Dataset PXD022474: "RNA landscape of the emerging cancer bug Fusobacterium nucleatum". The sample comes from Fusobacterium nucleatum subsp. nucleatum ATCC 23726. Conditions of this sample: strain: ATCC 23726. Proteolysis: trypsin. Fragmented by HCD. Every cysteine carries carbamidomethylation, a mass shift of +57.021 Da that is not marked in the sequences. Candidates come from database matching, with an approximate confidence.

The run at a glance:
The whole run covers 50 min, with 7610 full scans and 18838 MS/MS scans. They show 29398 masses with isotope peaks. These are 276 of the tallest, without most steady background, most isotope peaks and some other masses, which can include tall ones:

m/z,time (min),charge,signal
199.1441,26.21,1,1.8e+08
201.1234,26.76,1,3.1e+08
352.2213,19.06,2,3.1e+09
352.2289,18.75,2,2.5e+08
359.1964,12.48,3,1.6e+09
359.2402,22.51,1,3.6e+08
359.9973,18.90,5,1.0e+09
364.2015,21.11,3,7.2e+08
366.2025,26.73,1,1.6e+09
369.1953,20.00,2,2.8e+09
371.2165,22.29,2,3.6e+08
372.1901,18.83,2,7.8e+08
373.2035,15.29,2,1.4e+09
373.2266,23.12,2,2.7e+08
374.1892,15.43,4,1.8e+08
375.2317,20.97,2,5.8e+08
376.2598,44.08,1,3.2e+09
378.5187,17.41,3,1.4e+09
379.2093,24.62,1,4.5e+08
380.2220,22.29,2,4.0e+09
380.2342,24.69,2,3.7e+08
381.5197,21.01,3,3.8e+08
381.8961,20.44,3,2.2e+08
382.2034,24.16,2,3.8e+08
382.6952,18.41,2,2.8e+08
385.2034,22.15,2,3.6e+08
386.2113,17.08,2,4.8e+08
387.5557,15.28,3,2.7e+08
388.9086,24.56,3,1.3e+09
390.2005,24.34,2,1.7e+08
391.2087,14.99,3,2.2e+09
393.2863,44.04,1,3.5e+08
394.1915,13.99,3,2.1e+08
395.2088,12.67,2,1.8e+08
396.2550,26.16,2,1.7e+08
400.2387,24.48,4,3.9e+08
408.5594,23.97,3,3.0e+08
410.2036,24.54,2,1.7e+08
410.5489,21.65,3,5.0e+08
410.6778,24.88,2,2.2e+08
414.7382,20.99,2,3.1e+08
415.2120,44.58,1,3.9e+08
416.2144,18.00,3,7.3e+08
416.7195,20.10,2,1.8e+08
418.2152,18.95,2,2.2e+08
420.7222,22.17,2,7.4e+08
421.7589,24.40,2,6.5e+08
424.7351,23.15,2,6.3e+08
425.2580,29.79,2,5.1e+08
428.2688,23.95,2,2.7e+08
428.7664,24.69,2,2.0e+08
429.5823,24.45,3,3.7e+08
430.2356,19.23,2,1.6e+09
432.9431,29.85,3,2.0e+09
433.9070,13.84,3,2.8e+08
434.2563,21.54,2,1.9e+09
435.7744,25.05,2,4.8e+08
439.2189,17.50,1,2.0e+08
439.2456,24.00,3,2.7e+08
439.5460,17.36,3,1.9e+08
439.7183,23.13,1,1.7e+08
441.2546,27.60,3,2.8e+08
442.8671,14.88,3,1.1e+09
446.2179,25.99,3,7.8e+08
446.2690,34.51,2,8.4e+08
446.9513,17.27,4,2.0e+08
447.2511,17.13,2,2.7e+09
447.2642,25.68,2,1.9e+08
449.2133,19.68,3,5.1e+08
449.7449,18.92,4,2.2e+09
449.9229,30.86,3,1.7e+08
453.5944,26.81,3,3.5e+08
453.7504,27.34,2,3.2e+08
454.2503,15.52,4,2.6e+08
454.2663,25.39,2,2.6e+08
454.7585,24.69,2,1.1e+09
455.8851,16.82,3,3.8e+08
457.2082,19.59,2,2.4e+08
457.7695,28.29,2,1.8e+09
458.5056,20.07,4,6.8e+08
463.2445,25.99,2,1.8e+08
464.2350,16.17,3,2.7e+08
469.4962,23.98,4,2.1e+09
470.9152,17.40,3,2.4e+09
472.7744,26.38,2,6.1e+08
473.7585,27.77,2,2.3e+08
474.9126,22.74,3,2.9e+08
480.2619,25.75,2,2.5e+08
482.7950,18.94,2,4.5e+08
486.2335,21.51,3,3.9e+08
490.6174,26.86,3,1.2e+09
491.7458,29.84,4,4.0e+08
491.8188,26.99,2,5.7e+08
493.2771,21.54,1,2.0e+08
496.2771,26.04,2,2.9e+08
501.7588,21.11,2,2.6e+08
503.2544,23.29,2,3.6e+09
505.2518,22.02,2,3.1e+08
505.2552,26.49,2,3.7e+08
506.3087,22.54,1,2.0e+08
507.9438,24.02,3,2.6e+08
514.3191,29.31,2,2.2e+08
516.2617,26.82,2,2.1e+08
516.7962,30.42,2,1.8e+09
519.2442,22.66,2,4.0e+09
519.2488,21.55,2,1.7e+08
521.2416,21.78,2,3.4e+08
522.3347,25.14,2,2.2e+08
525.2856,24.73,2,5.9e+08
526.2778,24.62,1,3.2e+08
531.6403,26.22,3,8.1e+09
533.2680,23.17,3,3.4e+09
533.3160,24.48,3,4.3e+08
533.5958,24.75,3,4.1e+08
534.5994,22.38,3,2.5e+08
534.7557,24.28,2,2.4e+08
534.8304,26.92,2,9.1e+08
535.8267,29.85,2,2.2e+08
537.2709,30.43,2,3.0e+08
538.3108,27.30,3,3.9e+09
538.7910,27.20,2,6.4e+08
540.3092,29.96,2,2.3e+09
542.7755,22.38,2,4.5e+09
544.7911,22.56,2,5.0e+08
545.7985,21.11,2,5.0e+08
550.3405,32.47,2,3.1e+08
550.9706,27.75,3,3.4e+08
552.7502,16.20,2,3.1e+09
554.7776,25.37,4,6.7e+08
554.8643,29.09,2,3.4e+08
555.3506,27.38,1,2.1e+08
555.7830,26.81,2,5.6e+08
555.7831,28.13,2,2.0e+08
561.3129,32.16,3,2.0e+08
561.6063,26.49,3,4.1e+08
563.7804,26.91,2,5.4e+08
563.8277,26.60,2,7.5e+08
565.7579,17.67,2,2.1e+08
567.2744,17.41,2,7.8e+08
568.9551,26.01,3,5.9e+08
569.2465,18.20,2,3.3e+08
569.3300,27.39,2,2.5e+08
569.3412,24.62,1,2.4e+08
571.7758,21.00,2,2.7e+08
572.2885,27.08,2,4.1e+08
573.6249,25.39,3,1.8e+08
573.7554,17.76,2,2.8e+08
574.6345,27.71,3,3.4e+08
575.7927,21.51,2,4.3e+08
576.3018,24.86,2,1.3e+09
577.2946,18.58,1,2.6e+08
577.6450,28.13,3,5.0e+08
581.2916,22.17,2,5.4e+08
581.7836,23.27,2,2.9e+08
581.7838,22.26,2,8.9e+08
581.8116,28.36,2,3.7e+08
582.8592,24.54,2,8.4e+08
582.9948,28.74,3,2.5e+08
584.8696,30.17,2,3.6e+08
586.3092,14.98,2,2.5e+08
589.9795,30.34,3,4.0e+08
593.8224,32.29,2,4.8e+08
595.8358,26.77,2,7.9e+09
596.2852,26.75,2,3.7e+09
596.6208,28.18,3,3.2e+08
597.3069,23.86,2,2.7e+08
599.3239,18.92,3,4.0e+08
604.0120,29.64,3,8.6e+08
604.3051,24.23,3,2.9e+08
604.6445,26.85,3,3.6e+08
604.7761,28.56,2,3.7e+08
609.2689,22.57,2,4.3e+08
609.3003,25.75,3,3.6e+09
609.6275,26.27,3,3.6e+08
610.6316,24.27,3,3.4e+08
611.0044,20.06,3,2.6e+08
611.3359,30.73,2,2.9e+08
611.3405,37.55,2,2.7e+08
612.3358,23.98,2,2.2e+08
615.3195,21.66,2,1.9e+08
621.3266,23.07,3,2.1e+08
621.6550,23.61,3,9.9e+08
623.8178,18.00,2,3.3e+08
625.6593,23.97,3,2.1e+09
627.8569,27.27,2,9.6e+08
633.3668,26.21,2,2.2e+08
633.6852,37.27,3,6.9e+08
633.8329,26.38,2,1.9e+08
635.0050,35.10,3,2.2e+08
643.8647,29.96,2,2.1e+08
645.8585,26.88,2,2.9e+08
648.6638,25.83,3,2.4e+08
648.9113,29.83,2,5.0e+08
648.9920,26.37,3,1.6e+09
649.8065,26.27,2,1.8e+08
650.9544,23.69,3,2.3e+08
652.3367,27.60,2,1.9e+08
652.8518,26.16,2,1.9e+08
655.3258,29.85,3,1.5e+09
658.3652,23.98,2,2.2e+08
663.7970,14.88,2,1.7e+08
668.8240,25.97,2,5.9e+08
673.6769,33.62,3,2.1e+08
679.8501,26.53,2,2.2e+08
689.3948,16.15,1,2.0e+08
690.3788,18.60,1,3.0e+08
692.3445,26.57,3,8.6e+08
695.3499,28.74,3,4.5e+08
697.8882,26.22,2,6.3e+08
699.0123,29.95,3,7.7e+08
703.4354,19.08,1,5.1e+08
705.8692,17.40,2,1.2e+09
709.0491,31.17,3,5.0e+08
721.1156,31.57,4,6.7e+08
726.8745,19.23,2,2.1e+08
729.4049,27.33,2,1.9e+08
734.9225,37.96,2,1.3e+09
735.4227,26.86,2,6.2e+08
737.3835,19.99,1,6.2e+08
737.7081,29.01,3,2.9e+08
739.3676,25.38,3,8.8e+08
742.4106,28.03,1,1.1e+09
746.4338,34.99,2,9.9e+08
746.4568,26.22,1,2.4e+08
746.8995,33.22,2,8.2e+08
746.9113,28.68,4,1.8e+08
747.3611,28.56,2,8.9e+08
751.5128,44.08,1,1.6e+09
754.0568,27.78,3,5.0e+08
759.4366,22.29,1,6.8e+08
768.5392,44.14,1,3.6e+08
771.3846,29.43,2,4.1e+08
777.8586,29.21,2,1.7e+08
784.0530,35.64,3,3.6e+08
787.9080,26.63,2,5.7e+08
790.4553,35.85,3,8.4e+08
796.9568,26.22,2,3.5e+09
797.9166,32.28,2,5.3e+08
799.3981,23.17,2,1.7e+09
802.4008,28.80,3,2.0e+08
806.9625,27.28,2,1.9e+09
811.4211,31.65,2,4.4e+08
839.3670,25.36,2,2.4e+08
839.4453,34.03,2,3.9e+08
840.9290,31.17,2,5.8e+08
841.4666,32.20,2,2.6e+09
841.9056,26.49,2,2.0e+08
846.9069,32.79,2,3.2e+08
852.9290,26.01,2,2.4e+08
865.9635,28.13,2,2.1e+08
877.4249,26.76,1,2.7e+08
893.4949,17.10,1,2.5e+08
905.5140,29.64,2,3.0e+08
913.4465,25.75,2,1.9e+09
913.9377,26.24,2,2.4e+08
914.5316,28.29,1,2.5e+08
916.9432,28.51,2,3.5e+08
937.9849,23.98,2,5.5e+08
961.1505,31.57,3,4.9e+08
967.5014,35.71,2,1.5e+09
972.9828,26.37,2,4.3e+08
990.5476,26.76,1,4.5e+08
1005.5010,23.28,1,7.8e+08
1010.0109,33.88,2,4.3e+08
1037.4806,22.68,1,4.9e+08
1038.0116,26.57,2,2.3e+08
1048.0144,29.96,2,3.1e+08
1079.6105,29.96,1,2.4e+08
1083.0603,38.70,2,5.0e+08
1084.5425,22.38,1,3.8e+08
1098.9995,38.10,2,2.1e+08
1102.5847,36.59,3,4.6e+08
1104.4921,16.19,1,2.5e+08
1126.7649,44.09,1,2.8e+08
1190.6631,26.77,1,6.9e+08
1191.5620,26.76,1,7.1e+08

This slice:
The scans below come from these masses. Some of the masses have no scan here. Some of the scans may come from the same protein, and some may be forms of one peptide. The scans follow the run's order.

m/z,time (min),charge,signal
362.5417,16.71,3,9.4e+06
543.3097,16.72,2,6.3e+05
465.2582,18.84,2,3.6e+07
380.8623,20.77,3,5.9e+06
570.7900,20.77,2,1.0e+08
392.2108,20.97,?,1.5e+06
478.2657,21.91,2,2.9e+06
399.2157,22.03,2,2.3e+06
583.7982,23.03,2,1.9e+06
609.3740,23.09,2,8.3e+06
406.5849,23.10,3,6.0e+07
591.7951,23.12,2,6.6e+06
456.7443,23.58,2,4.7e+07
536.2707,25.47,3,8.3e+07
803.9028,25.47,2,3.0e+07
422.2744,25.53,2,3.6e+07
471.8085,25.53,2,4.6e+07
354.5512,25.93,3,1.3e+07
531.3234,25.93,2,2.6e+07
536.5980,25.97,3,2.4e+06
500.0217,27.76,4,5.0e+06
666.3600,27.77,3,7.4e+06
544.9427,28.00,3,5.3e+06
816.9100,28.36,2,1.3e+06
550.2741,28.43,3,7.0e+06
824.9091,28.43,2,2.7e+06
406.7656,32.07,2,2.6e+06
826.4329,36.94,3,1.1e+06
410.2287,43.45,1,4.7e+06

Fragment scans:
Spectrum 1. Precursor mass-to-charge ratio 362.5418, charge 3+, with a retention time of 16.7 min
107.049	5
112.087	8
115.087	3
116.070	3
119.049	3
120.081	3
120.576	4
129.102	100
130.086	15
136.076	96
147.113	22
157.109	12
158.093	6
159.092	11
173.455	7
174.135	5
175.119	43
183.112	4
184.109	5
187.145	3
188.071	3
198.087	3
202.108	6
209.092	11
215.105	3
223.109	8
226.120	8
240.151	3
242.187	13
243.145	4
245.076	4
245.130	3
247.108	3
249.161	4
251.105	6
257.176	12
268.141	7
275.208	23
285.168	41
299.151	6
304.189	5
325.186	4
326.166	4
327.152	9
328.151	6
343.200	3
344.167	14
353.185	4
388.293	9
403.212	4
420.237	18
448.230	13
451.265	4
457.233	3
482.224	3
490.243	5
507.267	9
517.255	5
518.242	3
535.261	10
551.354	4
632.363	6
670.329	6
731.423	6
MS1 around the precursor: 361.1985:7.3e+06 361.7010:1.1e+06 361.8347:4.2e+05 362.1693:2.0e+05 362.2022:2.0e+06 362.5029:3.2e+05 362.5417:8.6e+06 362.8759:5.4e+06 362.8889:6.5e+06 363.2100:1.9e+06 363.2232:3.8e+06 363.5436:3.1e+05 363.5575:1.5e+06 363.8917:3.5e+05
Best hit: RQYSYLKK (99%)
From: DegT/DnrJ/EryC1/StrS aminotransferase family protein (degT, D5RFH1)
Assignments:
  147.113 y1
  275.208 y2
  388.293 y3
  551.354 y4
  285.168 b2
  448.230 b3
  535.261 b4
  129.102 y1-18
  130.086 y1-17
  268.141 b2-17
  517.255 b4-18
  518.242 b4-17
  257.176 a2
  420.237 a3
  507.267 a4
  223.109 internal YS-28
  242.187 internal LK
  251.105 internal YS
  112.087 imm(R-17)
  136.076 imm(Y)

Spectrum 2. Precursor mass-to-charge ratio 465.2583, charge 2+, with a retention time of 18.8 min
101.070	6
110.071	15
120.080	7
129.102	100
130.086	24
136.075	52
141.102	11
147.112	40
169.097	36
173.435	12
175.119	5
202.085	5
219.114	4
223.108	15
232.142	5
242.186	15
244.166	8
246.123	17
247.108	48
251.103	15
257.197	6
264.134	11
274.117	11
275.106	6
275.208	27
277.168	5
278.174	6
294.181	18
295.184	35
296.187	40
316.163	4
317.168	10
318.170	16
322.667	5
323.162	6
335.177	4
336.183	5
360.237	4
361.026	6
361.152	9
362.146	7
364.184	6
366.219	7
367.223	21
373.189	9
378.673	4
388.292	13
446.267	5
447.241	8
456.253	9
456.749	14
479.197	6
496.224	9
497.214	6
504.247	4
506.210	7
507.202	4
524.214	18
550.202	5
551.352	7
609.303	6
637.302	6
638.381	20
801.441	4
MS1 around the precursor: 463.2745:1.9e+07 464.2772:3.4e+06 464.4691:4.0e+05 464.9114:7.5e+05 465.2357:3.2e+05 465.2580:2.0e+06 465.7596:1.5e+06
Relative to scan 1, the neutral mass is about 156.10 Da lighter. Shared peaks include scan 1's y1, y2, y3 and y4.
Best hit: QYSYLKK (99%)
From: DegT/DnrJ/EryC1/StrS aminotransferase family protein (degT, D5RFH1)
Assignments:
  147.112 y1
  275.208 y2
  388.292 y3
  551.352 y4
  638.381 y5
  801.441 y6
  129.102 y1-18
  130.086 y1-17
  257.197 y2-18
  274.117 b2-18
  275.106 b2-17
  361.152 b3-18
  524.214 b4-18
  637.302 b5-18
  101.070 a1
  264.134 a2
  456.253 parent-18^2
  456.749 parent-17^2
  364.184 internal SYL
  136.075 imm(Y)

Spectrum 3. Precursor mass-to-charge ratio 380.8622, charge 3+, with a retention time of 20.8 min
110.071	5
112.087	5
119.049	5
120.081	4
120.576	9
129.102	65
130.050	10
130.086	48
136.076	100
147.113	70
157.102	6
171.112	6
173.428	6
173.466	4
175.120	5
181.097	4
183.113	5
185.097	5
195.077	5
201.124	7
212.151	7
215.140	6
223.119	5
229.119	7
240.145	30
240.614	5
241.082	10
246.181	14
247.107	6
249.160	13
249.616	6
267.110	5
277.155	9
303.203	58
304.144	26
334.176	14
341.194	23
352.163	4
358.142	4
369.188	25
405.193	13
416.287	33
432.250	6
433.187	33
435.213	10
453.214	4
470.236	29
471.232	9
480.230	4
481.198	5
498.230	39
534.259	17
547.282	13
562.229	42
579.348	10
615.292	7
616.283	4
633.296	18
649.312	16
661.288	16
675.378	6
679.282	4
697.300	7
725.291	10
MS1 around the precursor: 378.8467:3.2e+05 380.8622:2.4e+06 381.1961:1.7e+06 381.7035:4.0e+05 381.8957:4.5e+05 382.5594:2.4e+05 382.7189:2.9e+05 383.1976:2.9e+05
Best hit: RM(+15.99)EEYLGVK (99%)
From: DegT/DnrJ/EryC1/StrS aminotransferase family protein (degT, D5RFH1)
Assignments:
  147.113 y1
  246.181 y2
  303.203 y3
  416.287 y4
  579.348 y5
  304.144 b2
  433.187 b3
  562.229 b4
  725.291 b5
  129.102 y1-18
  130.086 y1-17
  240.145 b2-64
  369.188 b3-64
  498.230 b4-64
  405.193 a3
  697.300 a5
  171.112 internal LG
  249.160 internal YL-28
  277.155 internal YL
  334.176 internal YLG
  112.087 imm(R-17)
  136.076 imm(Y)

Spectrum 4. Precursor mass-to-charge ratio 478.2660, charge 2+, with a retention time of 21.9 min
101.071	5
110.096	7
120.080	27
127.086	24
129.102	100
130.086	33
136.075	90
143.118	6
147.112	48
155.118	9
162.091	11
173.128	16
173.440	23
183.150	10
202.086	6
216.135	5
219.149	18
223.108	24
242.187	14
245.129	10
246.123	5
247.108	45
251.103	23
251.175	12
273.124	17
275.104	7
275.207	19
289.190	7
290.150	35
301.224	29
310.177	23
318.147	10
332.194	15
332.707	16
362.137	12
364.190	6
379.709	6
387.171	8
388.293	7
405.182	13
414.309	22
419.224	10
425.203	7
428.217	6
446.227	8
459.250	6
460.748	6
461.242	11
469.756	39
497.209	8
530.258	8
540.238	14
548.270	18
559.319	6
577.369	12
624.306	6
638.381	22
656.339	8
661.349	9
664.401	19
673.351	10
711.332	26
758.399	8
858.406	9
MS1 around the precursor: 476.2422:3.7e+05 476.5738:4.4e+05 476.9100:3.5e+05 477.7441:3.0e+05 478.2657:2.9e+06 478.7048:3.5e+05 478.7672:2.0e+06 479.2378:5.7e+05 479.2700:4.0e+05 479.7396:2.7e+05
Best hit: not identified

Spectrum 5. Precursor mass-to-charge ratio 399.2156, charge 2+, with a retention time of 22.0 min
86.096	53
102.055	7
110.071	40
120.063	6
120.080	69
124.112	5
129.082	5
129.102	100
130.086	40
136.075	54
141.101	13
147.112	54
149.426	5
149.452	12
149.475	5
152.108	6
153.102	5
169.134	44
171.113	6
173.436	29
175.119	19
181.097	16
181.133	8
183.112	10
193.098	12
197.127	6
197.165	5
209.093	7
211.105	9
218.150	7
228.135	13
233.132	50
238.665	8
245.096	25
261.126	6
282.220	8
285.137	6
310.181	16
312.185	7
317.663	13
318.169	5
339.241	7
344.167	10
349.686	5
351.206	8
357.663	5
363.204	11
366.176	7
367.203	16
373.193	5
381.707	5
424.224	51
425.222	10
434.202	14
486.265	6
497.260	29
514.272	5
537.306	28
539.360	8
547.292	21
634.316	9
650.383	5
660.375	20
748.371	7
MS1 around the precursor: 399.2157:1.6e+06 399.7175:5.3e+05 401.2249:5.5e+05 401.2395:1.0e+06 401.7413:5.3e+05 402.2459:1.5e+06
Best hit: M(+15.99)IIGGYK (99%)
From: DegT/DnrJ/EryC1/StrS aminotransferase family protein (degT, D5RFH1)
Assignments:
  147.112 y1
  310.181 y2
  367.203 y3
  424.224 y4
  537.306 y5
  650.383 y6
  261.126 b2
  129.102 y1-18
  130.086 y1-17
  233.132 a2
  228.135 internal IGG
  86.096 imm(L/I)
  136.075 imm(Y)

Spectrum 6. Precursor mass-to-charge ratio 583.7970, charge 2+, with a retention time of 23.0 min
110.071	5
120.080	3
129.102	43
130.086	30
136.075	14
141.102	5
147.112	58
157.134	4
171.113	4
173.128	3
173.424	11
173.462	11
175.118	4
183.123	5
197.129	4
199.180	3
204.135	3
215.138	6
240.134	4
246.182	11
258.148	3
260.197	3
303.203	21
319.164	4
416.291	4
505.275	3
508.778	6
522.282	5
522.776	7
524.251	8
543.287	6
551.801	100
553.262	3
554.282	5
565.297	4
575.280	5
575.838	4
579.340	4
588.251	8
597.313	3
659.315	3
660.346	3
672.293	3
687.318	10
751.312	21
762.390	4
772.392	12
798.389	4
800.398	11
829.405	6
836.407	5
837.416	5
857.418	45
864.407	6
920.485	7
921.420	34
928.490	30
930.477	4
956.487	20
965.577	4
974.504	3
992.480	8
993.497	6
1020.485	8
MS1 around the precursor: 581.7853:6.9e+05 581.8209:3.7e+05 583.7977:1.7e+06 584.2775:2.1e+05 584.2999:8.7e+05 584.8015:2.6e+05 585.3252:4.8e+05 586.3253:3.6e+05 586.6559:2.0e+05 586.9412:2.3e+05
Relative to scan 3, the neutral mass is about 26.01 Da heavier. The peaks in common include that scan's y1, y2, y3, y4 and y5. Moved by the same mass: scan 3's b4 to 588.251, b5 to 751.312.
Best hit: (+26.02)-RM(+15.99)EEYLGVK (75%); or other (25%)
From: DegT/DnrJ/EryC1/StrS aminotransferase family protein (degT, D5RFH1), if the peptide is right
Assignments:
  147.112 y1
  246.182 y2
  303.203 y3
  416.291 y4
  579.340 y5
  183.123 b1
  588.251 b4
  751.312 b5
  864.407 b6
  921.420 b7
  1020.485 b8
  129.102 y1-18
  130.086 y1-17
  524.251 b4-64
  800.398 b6-64
  857.418 b7-64
  956.487 b8-64
  551.801 parent-64^2
  575.280 parent-17^2
  136.075 imm(Y)

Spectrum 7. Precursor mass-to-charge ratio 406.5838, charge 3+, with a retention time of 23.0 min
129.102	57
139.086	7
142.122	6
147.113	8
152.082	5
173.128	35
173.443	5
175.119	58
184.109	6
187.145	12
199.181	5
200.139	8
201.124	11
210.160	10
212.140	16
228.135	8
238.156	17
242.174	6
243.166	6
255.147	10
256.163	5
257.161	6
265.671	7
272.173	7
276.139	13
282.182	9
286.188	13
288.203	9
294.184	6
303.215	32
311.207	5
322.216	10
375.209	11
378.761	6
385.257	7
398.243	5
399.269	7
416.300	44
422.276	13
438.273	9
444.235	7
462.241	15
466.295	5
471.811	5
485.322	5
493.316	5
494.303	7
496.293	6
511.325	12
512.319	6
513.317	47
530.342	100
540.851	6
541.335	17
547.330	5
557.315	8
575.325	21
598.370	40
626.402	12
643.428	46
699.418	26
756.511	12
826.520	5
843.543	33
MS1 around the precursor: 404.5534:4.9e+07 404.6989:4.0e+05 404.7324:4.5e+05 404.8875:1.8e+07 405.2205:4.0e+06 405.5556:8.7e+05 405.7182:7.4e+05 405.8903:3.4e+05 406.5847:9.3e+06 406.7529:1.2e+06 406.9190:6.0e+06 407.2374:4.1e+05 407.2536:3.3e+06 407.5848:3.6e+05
Best hit: M(+15.99)KVSLLNLKR (99%)
From: DegT/DnrJ/EryC1/StrS aminotransferase family protein (degT, D5RFH1)
Assignments:
  175.119 y1
  303.215 y2
  416.300 y3
  530.342 y4
  643.428 y5
  322.216 y5^2
  756.511 y6
  378.761 y6^2
  843.543 y7
  422.276 y7^2
  471.811 y8^2
  276.139 b2
  375.209 b3
  462.241 b4
  575.325 b5
  286.188 y2-17
  399.269 y3-17
  200.139 y3-17^2
  513.317 y4-17
  257.161 y4-17^2
  626.402 y5-17
  826.520 y7-17
  212.140 b2-64
  311.207 b3-64
  398.243 b4-64
  444.235 b4-18
  511.325 b5-64
  557.315 b5-18
  547.330 a5
  385.257 parent-64^3
  173.128 internal SL-28
  201.124 internal SL
  228.135 internal LN

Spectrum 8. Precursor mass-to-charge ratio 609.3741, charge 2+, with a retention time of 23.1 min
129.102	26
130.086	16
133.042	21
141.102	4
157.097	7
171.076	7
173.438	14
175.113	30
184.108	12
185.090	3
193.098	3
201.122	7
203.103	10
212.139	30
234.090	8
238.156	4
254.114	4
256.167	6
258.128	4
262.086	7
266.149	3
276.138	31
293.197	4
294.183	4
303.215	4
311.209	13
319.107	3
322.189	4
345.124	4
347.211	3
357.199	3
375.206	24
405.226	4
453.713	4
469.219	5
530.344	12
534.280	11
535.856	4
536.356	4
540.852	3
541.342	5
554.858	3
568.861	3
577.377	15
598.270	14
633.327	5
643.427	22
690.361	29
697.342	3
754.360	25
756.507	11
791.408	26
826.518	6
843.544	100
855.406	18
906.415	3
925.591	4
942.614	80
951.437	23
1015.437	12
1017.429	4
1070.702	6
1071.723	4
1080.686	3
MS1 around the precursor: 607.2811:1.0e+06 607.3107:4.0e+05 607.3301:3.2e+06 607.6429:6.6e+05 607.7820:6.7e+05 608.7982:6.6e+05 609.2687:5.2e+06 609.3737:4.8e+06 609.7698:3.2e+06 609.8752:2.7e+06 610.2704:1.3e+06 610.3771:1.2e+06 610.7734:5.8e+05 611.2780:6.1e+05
Same neutral mass as scan 7, in a different charge state and at about the same time. Shared peaks include that scan's b2, b3, y2, y4, y5, y6 and y7.
Best hit: M(+15.99)KVSLLNLKR (99%)
From: DegT/DnrJ/EryC1/StrS aminotransferase family protein (degT, D5RFH1)
Assignments:
  303.215 y2
  530.344 y4
  643.427 y5
  756.507 y6
  843.544 y7
  942.614 y8
  1070.702 y9
  535.856 y9^2
  276.138 b2
  375.206 b3
  826.518 y7-17
  925.591 y8-17
  212.139 b2-64
  258.128 b2-18
  311.209 b3-64
  357.199 b3-18
  347.211 a3
  577.377 parent-64^2
  536.356 y9^2+i
Probably mixed in: TTCTGVEM(+15.99)FR (2+, m/z 609.27): b2 203.103, y2 322.189, y4 598.270, y6 754.360, y7 855.406, y8 1015.437

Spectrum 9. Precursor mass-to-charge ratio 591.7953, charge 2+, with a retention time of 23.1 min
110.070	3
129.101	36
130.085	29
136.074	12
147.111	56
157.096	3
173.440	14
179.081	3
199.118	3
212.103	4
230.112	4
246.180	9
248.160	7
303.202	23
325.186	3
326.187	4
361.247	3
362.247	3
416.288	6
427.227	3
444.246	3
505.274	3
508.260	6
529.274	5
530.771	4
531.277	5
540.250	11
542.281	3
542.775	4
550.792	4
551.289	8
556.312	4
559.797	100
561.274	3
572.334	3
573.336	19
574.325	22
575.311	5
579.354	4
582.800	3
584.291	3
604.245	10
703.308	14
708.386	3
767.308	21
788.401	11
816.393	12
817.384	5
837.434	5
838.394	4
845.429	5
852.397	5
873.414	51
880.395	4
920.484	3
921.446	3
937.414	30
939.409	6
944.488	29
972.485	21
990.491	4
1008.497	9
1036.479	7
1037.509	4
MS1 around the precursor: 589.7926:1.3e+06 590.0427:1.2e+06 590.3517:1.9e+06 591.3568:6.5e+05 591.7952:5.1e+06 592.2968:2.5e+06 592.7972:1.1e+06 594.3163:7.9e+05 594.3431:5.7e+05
Against scan 3, this peptide measures about 42.01 Da heavier. Shared peaks include that scan's y1, y2, y3, y4 and y5. Moved by the same mass: scan 3's b4 to 604.245, b5 to 767.308.
Best hit: (+42.01)-RM(+15.99)EEYLGVK (85%); or other (15%)
From: DegT/DnrJ/EryC1/StrS aminotransferase family protein (degT, D5RFH1)
Assignments:
  147.111 y1
  246.180 y2
  303.202 y3
  416.288 y4
  579.354 y5
  708.386 y6
  837.434 y7
  199.118 b1
  604.245 b4
  767.308 b5
  880.395 b6
  937.414 b7
  1036.479 b8
  129.101 y1-18
  130.085 y1-17
  703.308 b5-64
  816.393 b6-64
  873.414 b7-64
  972.485 b8-64
  852.397 a6
  559.797 parent-64^2
  582.800 parent-18^2
  136.074 imm(Y)

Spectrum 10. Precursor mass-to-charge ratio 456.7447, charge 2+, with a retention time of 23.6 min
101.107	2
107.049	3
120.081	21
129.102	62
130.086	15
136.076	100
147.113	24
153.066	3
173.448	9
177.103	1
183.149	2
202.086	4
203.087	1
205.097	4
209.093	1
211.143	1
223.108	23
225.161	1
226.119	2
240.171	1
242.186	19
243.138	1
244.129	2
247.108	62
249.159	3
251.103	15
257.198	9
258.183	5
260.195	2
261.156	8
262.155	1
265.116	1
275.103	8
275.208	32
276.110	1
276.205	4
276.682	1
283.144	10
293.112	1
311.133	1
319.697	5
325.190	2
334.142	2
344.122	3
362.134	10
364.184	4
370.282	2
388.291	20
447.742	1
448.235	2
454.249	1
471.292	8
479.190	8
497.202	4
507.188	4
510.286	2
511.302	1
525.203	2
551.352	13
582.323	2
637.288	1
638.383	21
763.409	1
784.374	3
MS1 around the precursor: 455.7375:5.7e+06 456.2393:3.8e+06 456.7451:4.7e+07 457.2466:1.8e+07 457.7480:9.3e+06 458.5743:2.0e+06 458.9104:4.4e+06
Compared with scan 2, this peptide measures about 17.03 Da lighter. Recurring here: scan 2's y1, y2, y3, y4 and y5.
Best hit: (-17.03)-QYSYLKK (99%)
From: DegT/DnrJ/EryC1/StrS aminotransferase family protein (degT, D5RFH1)
Assignments:
  147.113 y1
  275.208 y2
  388.291 y3
  551.352 y4
  638.383 y5
  319.697 y5^2
  275.103 b2
  362.134 b3
  525.203 b4
  129.102 y1-18
  130.086 y1-17
  257.198 y2-18
  258.183 y2-17
  370.282 y3-18
  344.122 b3-18
  507.188 b4-18
  247.108 a2
  334.142 a3
  497.202 a4
  447.742 parent-18^2
  448.235 parent-17^2
  223.108 internal YS-28
  242.186 internal LK
  251.103 internal YS
  364.184 internal SYL
  101.107 imm(K)
  136.076 imm(Y)

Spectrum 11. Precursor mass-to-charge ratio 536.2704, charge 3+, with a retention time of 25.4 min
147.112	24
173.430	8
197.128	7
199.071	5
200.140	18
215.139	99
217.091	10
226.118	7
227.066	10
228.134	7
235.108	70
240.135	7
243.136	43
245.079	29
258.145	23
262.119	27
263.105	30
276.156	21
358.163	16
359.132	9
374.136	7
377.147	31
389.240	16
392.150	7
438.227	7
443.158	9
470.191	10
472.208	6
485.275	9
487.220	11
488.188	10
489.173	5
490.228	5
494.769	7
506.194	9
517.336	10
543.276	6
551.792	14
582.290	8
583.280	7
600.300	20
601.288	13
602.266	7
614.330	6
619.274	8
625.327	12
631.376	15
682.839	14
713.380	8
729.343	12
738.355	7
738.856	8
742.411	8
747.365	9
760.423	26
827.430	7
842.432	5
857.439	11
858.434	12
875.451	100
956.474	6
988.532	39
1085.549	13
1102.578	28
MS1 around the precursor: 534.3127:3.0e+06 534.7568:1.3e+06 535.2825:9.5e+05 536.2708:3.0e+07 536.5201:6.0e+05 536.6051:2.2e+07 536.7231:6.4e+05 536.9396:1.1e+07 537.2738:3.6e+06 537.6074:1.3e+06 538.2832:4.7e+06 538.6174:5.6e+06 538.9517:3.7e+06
Best hit: LEDFNIDENKIEK (99%)
From: DegT/DnrJ/EryC1/StrS aminotransferase family protein (degT, D5RFH1)
Assignments:
  147.112 y1
  276.156 y2
  389.240 y3
  517.336 y4
  631.376 y5
  760.423 y6
  875.451 y7
  438.227 y7^2
  988.532 y8
  494.769 y8^2
  1102.578 y9
  551.792 y9^2
  625.327 y10^2
  682.839 y11^2
  747.365 y12^2
  243.136 b2
  358.163 b3
  619.274 b5
  258.145 y2-18
  742.411 y6-18
  857.439 y7-18
  1085.549 y9-17
  543.276 y9-17^2
  738.355 y12-18^2
  738.856 y12-17^2
  487.220 b4-18
  215.139 a2
  200.140 internal NI-28
  227.066 internal ED-18
  228.134 internal NI
  235.108 internal DF-28
  245.079 internal ED
  262.119 internal FN
  263.105 internal DF
  377.147 internal DFN
  472.208 internal NIDE
  485.275 internal ENKI
  490.228 internal DFNI

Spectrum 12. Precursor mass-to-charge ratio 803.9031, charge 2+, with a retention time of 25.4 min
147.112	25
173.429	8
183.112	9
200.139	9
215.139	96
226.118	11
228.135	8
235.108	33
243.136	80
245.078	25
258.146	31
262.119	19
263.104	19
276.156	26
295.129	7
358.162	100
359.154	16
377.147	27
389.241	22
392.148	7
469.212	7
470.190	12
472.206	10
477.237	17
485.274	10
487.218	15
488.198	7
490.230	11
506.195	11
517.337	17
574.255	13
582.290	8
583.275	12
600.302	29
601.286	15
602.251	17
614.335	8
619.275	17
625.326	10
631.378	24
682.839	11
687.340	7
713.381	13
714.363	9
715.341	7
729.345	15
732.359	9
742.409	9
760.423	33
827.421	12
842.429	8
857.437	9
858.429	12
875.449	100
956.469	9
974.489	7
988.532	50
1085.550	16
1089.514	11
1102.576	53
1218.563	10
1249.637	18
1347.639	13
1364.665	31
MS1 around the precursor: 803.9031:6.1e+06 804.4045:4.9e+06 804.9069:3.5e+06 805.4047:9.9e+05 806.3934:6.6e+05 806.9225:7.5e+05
Same neutral mass as scan 11, in a different charge state and at about the same time. Recurring here: scan 11's y4, y5, y6, y7, y8, y9, y10^2 and y11^2.
Best hit: LEDFNIDENKIEK (99%)
From: DegT/DnrJ/EryC1/StrS aminotransferase family protein (degT, D5RFH1)
Assignments:
  147.112 y1
  276.156 y2
  389.241 y3
  517.337 y4
  631.378 y5
  760.423 y6
  875.449 y7
  988.532 y8
  1102.576 y9
  1249.637 y10
  625.326 y10^2
  1364.665 y11
  682.839 y11^2
  243.136 b2
  358.162 b3
  619.275 b5
  732.359 b6
  1218.563 b10
  258.146 y2-18
  742.409 y6-18
  857.437 y7-18
  858.429 y7-17
  1085.550 y9-17
  1347.639 y11-17
  487.218 b4-18
  602.251 b5-17
  215.139 a2
  200.139 internal NI-28
  228.135 internal NI
  235.108 internal DF-28
  245.078 internal ED
  262.119 internal FN
  263.104 internal DF
  377.147 internal DFN
  392.148 internal EDF
  472.206 internal NIDE
  485.274 internal ENKI
  490.230 internal DFNI

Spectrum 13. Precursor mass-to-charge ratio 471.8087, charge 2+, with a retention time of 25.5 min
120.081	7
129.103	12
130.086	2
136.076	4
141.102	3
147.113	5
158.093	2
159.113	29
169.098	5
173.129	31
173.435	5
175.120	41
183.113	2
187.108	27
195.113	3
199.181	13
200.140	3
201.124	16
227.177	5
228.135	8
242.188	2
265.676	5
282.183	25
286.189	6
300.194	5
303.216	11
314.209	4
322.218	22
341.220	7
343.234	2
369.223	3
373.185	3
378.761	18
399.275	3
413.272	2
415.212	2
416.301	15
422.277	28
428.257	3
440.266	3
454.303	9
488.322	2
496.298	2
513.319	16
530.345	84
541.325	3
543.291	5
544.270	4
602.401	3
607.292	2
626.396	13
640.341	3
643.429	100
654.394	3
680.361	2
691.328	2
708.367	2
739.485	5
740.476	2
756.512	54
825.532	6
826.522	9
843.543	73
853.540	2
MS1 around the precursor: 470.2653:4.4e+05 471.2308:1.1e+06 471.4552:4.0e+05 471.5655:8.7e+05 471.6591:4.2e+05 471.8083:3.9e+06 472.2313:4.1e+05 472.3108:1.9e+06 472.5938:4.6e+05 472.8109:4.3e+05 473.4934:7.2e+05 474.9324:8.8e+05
Against scan 7, the neutral mass is about 275.13 Da lighter. The peaks in common include scan 7's y3, y4, y5, y5^2, y6, y6^2, y7 and y7^2. Shifted by that mass: that scan's b4 to 187.108 (b2 here), b5 to 300.194 (b3 here).
Best hit: VSLLNLKR (99%)
From: DegT/DnrJ/EryC1/StrS aminotransferase family protein (degT, D5RFH1)
Assignments:
  175.120 y1
  303.216 y2
  416.301 y3
  530.345 y4
  265.676 y4^2
  643.429 y5
  322.218 y5^2
  756.512 y6
  378.761 y6^2
  843.543 y7
  422.277 y7^2
  187.108 b2
  300.194 b3
  158.093 y1-17
  286.189 y2-17
  399.275 y3-17
  513.319 y4-17
  626.396 y5-17
  739.485 y6-17
  825.532 y7-18
  826.522 y7-17
  169.098 b2-18
  282.183 b3-18
  159.113 a2
  173.129 internal SL-28
  183.113 internal SL-18
  199.181 internal LL-28
  200.140 internal LN-28
  201.124 internal SL
  227.177 internal LL
  228.135 internal LN
  242.188 internal LK
  314.209 internal SLL
  341.220 internal LLN
  454.303 internal LLNL

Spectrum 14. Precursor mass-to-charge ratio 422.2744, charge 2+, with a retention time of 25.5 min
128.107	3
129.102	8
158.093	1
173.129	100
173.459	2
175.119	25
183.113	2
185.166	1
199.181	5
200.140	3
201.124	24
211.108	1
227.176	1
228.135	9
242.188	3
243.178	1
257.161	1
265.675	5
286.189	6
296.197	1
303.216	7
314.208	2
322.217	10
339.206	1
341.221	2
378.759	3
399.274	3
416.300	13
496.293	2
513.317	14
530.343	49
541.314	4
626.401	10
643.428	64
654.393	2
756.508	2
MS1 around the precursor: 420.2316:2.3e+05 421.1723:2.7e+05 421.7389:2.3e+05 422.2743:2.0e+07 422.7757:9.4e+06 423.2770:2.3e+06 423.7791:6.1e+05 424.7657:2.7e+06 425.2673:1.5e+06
Compared with scan 13, this peptide measures about 99.07 Da lighter. The two peak together, so the shorter may have broken off the longer in the ion source. Recurring here: that scan's y2, y3, y4, y4^2, y5, y5^2, y6 and y6^2. Shifted by that mass: scan 13's b3 to 201.124 (b2 here).
Best hit: SLLNLKR (99%)
From: DegT/DnrJ/EryC1/StrS aminotransferase family protein (degT, D5RFH1)
Assignments:
  175.119 y1
  303.216 y2
  416.300 y3
  530.343 y4
  265.675 y4^2
  643.428 y5
  322.217 y5^2
  756.508 y6
  378.759 y6^2
  201.124 b2
  314.208 b3
  158.093 y1-17
  286.189 y2-17
  399.274 y3-17
  513.317 y4-17
  257.161 y4-17^2
  626.401 y5-17
  183.113 b2-18
  296.197 b3-18
  173.129 a2
  199.181 internal LL-28
  200.140 internal LN-28
  227.176 internal LL
  228.135 internal LN
  242.188 internal LK
  341.221 internal LLN

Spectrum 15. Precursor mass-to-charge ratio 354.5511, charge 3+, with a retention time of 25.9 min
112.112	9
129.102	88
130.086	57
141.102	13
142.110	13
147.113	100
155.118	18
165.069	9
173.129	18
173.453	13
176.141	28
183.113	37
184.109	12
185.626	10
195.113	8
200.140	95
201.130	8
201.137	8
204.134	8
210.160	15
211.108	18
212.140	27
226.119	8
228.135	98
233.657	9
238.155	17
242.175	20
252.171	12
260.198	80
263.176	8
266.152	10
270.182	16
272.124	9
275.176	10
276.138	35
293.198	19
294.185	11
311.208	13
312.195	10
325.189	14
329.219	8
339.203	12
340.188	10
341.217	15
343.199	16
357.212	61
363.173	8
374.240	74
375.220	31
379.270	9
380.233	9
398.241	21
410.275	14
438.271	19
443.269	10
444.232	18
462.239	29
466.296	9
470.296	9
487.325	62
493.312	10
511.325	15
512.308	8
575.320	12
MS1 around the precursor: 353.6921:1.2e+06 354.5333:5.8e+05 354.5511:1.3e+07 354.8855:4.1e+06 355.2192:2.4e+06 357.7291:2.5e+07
Against scan 7, this peptide measures about 156.10 Da lighter. Shared peaks include scan 7's b2, b4 and b5. Shifted by that mass: scan 7's y2 to 147.113 (y1 here), y3 to 260.198 (y2 here), y4 to 374.240 (y3 here), y5 to 487.325 (y4 here).
Best hit: M(+15.99)KVSLLNLK (99%)
From: DegT/DnrJ/EryC1/StrS aminotransferase family protein (degT, D5RFH1)
Assignments:
  147.113 y1
  260.198 y2
  374.240 y3
  487.325 y4
  276.138 b2
  462.239 b4
  575.320 b5
  129.102 y1-18
  130.086 y1-17
  357.212 y3-17
  470.296 y4-17
  212.140 b2-64
  311.208 b3-64
  398.241 b4-64
  444.232 b4-18
  511.325 b5-64
  341.217 internal LLN

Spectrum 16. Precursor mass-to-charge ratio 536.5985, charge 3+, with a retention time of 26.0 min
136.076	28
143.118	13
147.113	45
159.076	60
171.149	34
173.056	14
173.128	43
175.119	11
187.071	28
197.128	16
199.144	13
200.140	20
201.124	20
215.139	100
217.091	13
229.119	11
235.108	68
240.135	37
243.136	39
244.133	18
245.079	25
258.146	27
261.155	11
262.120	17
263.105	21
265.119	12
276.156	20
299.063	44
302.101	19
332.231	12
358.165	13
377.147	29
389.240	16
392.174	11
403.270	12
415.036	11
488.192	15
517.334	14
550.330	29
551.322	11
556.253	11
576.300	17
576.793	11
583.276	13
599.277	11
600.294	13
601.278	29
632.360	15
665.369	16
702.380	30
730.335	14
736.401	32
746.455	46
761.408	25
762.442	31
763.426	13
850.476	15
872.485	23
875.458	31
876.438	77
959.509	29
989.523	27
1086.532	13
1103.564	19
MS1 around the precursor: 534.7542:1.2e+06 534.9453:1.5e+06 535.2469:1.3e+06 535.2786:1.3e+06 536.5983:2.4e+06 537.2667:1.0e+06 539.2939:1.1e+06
Compared with scan 12, the neutral mass is about 0.98 Da heavier. The peaks in common include scan 12's b2, b3, y1, y2, y3 and y4. Moved by the same mass: scan 12's y5 to 632.360, y6 to 761.408, y7 to 876.438, y8 to 989.523, y9 to 1103.564.
Best hit: LEDFNIDEN(+0.98)KIEK (98%)
From: DegT/DnrJ/EryC1/StrS aminotransferase family protein (degT, D5RFH1)
Assignments:
  147.113 y1
  276.156 y2
  389.240 y3
  517.334 y4
  632.360 y5
  761.408 y6
  876.438 y7
  989.523 y8
  1103.564 y9
  243.136 b2
  358.165 b3
  258.146 y2-18
  1086.532 y9-17
  601.278 b10-18^2
  215.139 a2
  377.147 internal DFN

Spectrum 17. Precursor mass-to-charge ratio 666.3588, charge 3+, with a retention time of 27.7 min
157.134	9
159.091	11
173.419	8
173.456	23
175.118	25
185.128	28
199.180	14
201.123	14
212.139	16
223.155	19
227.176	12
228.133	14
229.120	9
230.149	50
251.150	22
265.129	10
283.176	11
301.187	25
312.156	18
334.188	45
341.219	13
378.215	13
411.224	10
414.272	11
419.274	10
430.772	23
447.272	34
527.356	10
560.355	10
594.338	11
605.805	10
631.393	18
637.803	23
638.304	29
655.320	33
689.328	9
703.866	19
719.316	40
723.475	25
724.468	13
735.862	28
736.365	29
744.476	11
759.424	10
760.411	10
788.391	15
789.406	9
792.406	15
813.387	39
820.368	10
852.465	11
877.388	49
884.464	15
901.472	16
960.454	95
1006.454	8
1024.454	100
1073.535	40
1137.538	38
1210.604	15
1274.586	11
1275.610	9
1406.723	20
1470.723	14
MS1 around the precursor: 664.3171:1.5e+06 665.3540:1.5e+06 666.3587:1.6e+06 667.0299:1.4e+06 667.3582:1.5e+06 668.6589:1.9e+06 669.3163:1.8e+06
Best hit: TKAIIPVHIFGTPANM(+15.99)DR (99%)
From: DegT/DnrJ/EryC1/StrS aminotransferase family protein (degT, D5RFH1)
Assignments:
  175.118 y1
  719.316 y6
  820.368 y7
  877.388 y8
  1024.454 y9
  1137.538 y10
  1274.586 y11
  637.803 y11^2
  1470.723 y13
  735.862 y13^2
  792.406 y14^2
  884.464 y16^2
  230.149 b2
  301.187 b3
  414.272 b4
  527.356 b5
  723.475 b7
  430.772 b8^2
  655.320 y6-64
  813.387 y8-64
  960.454 y9-64
  1006.454 y9-18
  1073.535 y10-64
  1210.604 y11-64
  605.805 y11-64^2
  1406.723 y13-64
  703.866 y13-64^2
  760.411 y14-64^2
  852.465 y16-64^2
  212.139 b2-18
  283.176 b3-18
  157.134 internal AI-28
  185.128 internal AI
  199.180 internal II-28
  223.155 internal HI-28
  227.176 internal II
  251.150 internal HI
  334.188 internal PVH
  447.272 internal IPVH
  594.338 internal PVHIF
  638.304 y11^2+i
  736.365 y13^2+i

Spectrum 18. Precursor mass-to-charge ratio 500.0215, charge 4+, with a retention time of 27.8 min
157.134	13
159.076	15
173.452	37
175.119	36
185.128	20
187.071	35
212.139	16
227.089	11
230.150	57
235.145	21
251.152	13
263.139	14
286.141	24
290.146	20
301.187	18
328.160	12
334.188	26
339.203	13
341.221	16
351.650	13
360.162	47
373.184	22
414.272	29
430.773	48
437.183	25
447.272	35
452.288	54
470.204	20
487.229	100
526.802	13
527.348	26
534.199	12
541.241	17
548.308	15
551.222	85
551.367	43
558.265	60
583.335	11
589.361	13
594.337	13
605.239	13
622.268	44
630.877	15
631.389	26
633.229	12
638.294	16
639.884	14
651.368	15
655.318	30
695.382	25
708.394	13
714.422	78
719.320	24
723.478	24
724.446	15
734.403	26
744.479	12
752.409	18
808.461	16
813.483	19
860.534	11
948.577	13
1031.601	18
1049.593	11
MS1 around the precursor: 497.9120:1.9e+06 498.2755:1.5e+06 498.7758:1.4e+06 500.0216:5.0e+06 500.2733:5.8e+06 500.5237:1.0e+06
Same neutral mass as scan 17, at another charge and at about the same time. The peaks in common include that scan's b2, b3, b4, b5, b7, b8^2, y1 and y6.
Best hit: TKAIIPVHIFGTPANM(+15.99)DR (99%)
From: DegT/DnrJ/EryC1/StrS aminotransferase family protein (degT, D5RFH1)
Assignments:
  175.119 y1
  290.146 y2
  437.183 y3
  551.222 y4
  622.268 y5
  719.320 y6
  360.162 y6^2
  230.150 b2
  301.187 b3
  414.272 b4
  527.348 b5
  723.478 b7
  860.534 b8
  430.773 b8^2
  589.361 b11^2
  639.884 b12^2
  373.184 y3-64
  487.229 y4-64
  534.199 y4-17
  558.265 y5-64
  605.239 y5-17
  655.318 y6-64
  328.160 y6-64^2
  351.650 y6-17^2
  212.139 b2-18
  630.877 b12-18^2
  334.188 internal PVH
  447.272 internal IPVH
  594.337 internal PVHIF

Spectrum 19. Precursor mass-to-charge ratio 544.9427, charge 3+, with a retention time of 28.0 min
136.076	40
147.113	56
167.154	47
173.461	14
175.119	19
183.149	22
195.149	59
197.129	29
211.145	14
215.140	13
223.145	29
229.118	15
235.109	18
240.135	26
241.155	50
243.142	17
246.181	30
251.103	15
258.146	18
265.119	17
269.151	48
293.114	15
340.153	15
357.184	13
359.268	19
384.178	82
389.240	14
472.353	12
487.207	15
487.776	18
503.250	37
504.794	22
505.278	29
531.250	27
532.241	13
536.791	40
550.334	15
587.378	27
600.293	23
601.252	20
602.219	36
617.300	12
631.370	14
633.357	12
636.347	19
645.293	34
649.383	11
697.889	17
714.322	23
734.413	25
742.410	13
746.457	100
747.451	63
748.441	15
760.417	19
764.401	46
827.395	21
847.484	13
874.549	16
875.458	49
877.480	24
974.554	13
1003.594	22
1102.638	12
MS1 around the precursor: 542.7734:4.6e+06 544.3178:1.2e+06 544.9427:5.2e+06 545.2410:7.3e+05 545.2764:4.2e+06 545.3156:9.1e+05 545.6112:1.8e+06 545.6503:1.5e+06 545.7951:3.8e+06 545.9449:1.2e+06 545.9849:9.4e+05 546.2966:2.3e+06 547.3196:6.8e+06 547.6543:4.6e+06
Against scan 12, the neutral mass is about 26.01 Da heavier. Shared peaks include scan 12's y1, y3, y5, y6 and y7. Moved by the same mass: that scan's b2 to 269.151, b3 to 384.178, b5 to 645.293.
Best hit: (+26.02)-LEDFNIDENKIEK (90%)
From: DegT/DnrJ/EryC1/StrS aminotransferase family protein (degT, D5RFH1)
Assignments:
  147.113 y1
  389.240 y3
  631.370 y5
  760.417 y6
  875.458 y7
  269.151 b2
  384.178 b3
  531.250 b4
  645.293 b5
  258.146 y2-18
  742.410 y6-18
  241.155 a2
  503.250 a4
  617.300 a5

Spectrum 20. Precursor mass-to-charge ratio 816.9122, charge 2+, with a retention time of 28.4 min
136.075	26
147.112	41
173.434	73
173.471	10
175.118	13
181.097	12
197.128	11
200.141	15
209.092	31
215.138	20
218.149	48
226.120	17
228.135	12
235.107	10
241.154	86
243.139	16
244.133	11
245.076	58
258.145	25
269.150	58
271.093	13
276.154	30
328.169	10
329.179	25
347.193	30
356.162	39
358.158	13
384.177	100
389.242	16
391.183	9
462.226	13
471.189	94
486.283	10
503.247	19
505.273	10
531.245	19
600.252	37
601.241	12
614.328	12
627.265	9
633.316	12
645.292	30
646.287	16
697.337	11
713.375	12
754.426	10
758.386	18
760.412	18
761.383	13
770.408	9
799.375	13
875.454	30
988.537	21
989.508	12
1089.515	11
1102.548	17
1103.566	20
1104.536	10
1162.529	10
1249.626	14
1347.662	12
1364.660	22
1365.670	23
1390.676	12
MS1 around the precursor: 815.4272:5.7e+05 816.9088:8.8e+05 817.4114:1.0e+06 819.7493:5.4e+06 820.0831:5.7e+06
Same neutral mass as scan 19, in a different charge state and at about the same time. Recurring here: scan 19's b2, b3, b4, b5, y1, y3, y6 and y7.
Best hit: (+26.02)-LEDFNIDENKIEK (90%)
From: DegT/DnrJ/EryC1/StrS aminotransferase family protein (degT, D5RFH1)
Assignments:
  147.112 y1
  276.154 y2
  389.242 y3
  760.412 y6
  875.454 y7
  988.537 y8
  1249.626 y10
  1364.660 y11
  269.150 b2
  384.177 b3
  531.245 b4
  645.292 b5
  758.386 b6
  258.145 y2-18
  1347.662 y11-17
  627.265 b5-18
  241.154 a2
  503.247 a4
  1365.670 y11+i

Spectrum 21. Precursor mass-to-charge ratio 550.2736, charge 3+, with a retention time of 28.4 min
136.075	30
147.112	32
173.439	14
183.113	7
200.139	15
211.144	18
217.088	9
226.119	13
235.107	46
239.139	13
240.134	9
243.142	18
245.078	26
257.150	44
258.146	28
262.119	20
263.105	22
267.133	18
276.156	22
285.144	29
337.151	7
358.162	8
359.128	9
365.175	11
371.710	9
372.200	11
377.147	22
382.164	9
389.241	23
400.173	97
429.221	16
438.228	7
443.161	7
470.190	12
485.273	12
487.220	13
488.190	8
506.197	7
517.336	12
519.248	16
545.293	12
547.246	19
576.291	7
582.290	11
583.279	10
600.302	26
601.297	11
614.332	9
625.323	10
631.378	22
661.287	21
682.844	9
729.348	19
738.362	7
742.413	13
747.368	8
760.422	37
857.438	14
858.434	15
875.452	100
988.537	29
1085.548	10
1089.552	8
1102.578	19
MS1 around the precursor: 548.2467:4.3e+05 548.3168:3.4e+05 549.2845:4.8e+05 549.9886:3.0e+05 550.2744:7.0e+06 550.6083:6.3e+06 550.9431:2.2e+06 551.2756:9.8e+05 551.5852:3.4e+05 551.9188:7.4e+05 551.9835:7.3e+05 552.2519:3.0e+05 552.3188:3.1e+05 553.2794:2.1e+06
Compared with scan 12, this peptide measures about 42.01 Da heavier. Shared peaks include that scan's y4, y5, y6, y7, y8, y9, y10^2 and y11^2. Moved by the same mass: that scan's b2 to 285.144, b3 to 400.173, b5 to 661.287.
Best hit: (+42.01)-LEDFNIDENKIEK (90%)
From: DegT/DnrJ/EryC1/StrS aminotransferase family protein (degT, D5RFH1)
Assignments:
  147.112 y1
  276.156 y2
  389.241 y3
  517.336 y4
  631.378 y5
  760.422 y6
  875.452 y7
  438.228 y7^2
  988.537 y8
  1102.578 y9
  625.323 y10^2
  682.844 y11^2
  747.368 y12^2
  285.144 b2
  400.173 b3
  547.246 b4
  661.287 b5
  258.146 y2-18
  742.413 y6-18
  371.710 y6-18^2
  372.200 y6-17^2
  857.438 y7-18
  858.434 y7-17
  429.221 y7-18^2
  1085.548 y9-17
  738.362 y12-18^2
  267.133 b2-18
  382.164 b3-18
  257.150 a2
  519.248 a4
  235.107 internal DF-28
  245.078 internal ED
  262.119 internal FN
  263.105 internal DF
  358.162 internal IDE
  377.147 internal DFN
  485.273 internal ENKI
  487.220 internal DENK

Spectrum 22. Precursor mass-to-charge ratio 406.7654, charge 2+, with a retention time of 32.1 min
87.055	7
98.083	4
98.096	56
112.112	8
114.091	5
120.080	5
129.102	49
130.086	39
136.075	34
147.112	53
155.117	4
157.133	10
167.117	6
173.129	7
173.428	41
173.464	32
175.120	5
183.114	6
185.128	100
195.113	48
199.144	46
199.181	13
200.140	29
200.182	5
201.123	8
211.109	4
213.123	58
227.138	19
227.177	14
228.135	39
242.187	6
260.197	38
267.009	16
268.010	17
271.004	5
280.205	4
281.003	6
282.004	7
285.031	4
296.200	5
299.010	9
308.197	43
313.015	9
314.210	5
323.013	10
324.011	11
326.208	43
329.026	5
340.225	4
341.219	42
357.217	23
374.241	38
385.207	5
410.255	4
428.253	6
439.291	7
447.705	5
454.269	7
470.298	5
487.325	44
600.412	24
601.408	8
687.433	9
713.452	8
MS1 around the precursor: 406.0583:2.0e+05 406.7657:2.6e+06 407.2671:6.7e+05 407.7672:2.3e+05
Relative to scan 15, this peptide measures about 249.12 Da lighter. Recurring here: scan 15's y1, y2, y3 and y4. Moved by the same mass: that scan's b4 to 213.123 (b2 here), b5 to 326.208 (b3 here).
Best hit: (+26.02)-VSLLNLK (90%)
From: DegT/DnrJ/EryC1/StrS aminotransferase family protein (degT, D5RFH1)
Assignments:
  147.112 y1
  260.197 y2
  374.241 y3
  487.325 y4
  600.412 y5
  687.433 y6
  213.123 b2
  326.208 b3
  439.291 b4
  129.102 y1-18
  130.086 y1-17
  242.187 y2-18
  357.217 y3-17
  470.298 y4-17
  195.113 b2-18
  308.197 b3-18
  98.096 a1
  185.128 a2
  173.129 internal SL-28
  183.114 internal SL-18
  199.181 internal LL-28
  200.140 internal LN-28
  201.123 internal SL
  227.177 internal LL
  228.135 internal LN
  314.210 internal SLL
  341.219 internal LLN
  428.253 internal SLLN
  87.055 imm(N)

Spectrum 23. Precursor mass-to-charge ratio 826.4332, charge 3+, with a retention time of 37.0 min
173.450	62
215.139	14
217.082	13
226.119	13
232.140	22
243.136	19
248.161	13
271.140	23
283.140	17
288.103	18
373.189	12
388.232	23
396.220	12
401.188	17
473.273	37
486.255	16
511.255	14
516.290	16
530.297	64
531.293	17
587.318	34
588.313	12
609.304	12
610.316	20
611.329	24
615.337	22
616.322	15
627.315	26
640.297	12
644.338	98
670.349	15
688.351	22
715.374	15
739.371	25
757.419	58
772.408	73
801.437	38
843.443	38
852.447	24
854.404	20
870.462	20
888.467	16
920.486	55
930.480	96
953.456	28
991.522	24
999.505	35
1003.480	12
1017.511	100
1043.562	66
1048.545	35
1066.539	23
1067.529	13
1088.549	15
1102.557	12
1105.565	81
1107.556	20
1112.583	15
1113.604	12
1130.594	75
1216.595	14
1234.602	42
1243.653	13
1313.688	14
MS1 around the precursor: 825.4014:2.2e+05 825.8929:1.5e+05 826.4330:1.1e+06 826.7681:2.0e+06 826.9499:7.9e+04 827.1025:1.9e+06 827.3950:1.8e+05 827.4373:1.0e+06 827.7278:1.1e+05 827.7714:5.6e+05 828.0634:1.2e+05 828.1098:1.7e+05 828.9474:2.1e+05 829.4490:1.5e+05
Best hit: KDIETTISEILEGGAYINGPQTK (99%)
From: DegT/DnrJ/EryC1/StrS aminotransferase family protein (degT, D5RFH1)
Assignments:
  248.161 y2
  473.273 y4
  530.297 y5
  644.338 y6
  757.419 y7
  920.486 y8
  991.522 y9
  1048.545 y10
  1105.565 y11
  1234.602 y12
  486.255 b4
  688.351 b6
  801.437 b7
  888.467 b8
  1017.511 b9
  1130.594 b10
  715.374 b13^2
  627.315 y6-17
  1088.549 y11-17
  1216.595 y12-18
  226.119 b2-18
  870.462 b8-18
  999.505 b9-18
  1112.583 b10-18
  215.139 internal TI
  217.082 internal SE
  243.136 internal IE
  283.140 internal GPQ
Probably mixed in: NILEETKVDPANIDEVIVGNVLSAGQAQGVGR (4+, m/z 827.19): y2 232.140, y4 388.232, y5 516.290, y8 772.408, y9 843.443, y10 930.480, y11 1043.562, y14 1313.688

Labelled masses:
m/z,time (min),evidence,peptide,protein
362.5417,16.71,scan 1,RQYSYLKK,degT
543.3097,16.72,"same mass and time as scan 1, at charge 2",RQYSYLKK,degT
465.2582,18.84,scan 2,QYSYLKK,degT
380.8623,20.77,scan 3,RM(+15.99)EEYLGVK,degT
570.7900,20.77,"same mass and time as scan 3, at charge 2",RM(+15.99)EEYLGVK,degT
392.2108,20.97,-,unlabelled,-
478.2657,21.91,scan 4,unlabelled,-
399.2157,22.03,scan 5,M(+15.99)IIGGYK,degT
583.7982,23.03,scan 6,(+26.02)-RM(+15.99)EEYLGVK (uncertain),"degT, if the peptide is right"
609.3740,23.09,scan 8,M(+15.99)KVSLLNLKR,degT
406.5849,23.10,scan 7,M(+15.99)KVSLLNLKR,degT
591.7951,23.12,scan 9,(+42.01)-RM(+15.99)EEYLGVK,degT
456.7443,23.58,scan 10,(-17.03)-QYSYLKK,degT
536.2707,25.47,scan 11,LEDFNIDENKIEK,degT
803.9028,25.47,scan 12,LEDFNIDENKIEK,degT
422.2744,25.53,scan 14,SLLNLKR,degT
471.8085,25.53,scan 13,VSLLNLKR,degT
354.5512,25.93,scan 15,M(+15.99)KVSLLNLK,degT
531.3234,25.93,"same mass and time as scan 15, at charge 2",M(+15.99)KVSLLNLK,degT
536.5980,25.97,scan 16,LEDFNIDEN(+0.98)KIEK,degT
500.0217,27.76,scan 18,TKAIIPVHIFGTPANM(+15.99)DR,degT
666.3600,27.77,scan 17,TKAIIPVHIFGTPANM(+15.99)DR,degT
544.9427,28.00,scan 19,(+26.02)-LEDFNIDENKIEK,degT
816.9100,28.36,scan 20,(+26.02)-LEDFNIDENKIEK,degT
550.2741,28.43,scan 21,(+42.01)-LEDFNIDENKIEK,degT
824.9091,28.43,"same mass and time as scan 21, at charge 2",(+42.01)-LEDFNIDENKIEK,degT
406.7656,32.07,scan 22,(+26.02)-VSLLNLK,degT
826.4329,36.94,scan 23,KDIETTISEILEGGAYINGPQTK,degT
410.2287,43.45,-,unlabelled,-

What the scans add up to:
- Scans 1, 2, 3, 5, 7, 8, 9, 10, 11, 12, 13, 14, 15, 16, 17, 18, 19, 20, 21, 22 and 23: 12 peptides of DegT/DnrJ/EryC1/StrS aminotransferase family protein (degT, D5RFH1). These scans cover residues 1-46, 51-59, 114-126 and 132-149 of its 402 residues. Scan 6 may belong here too.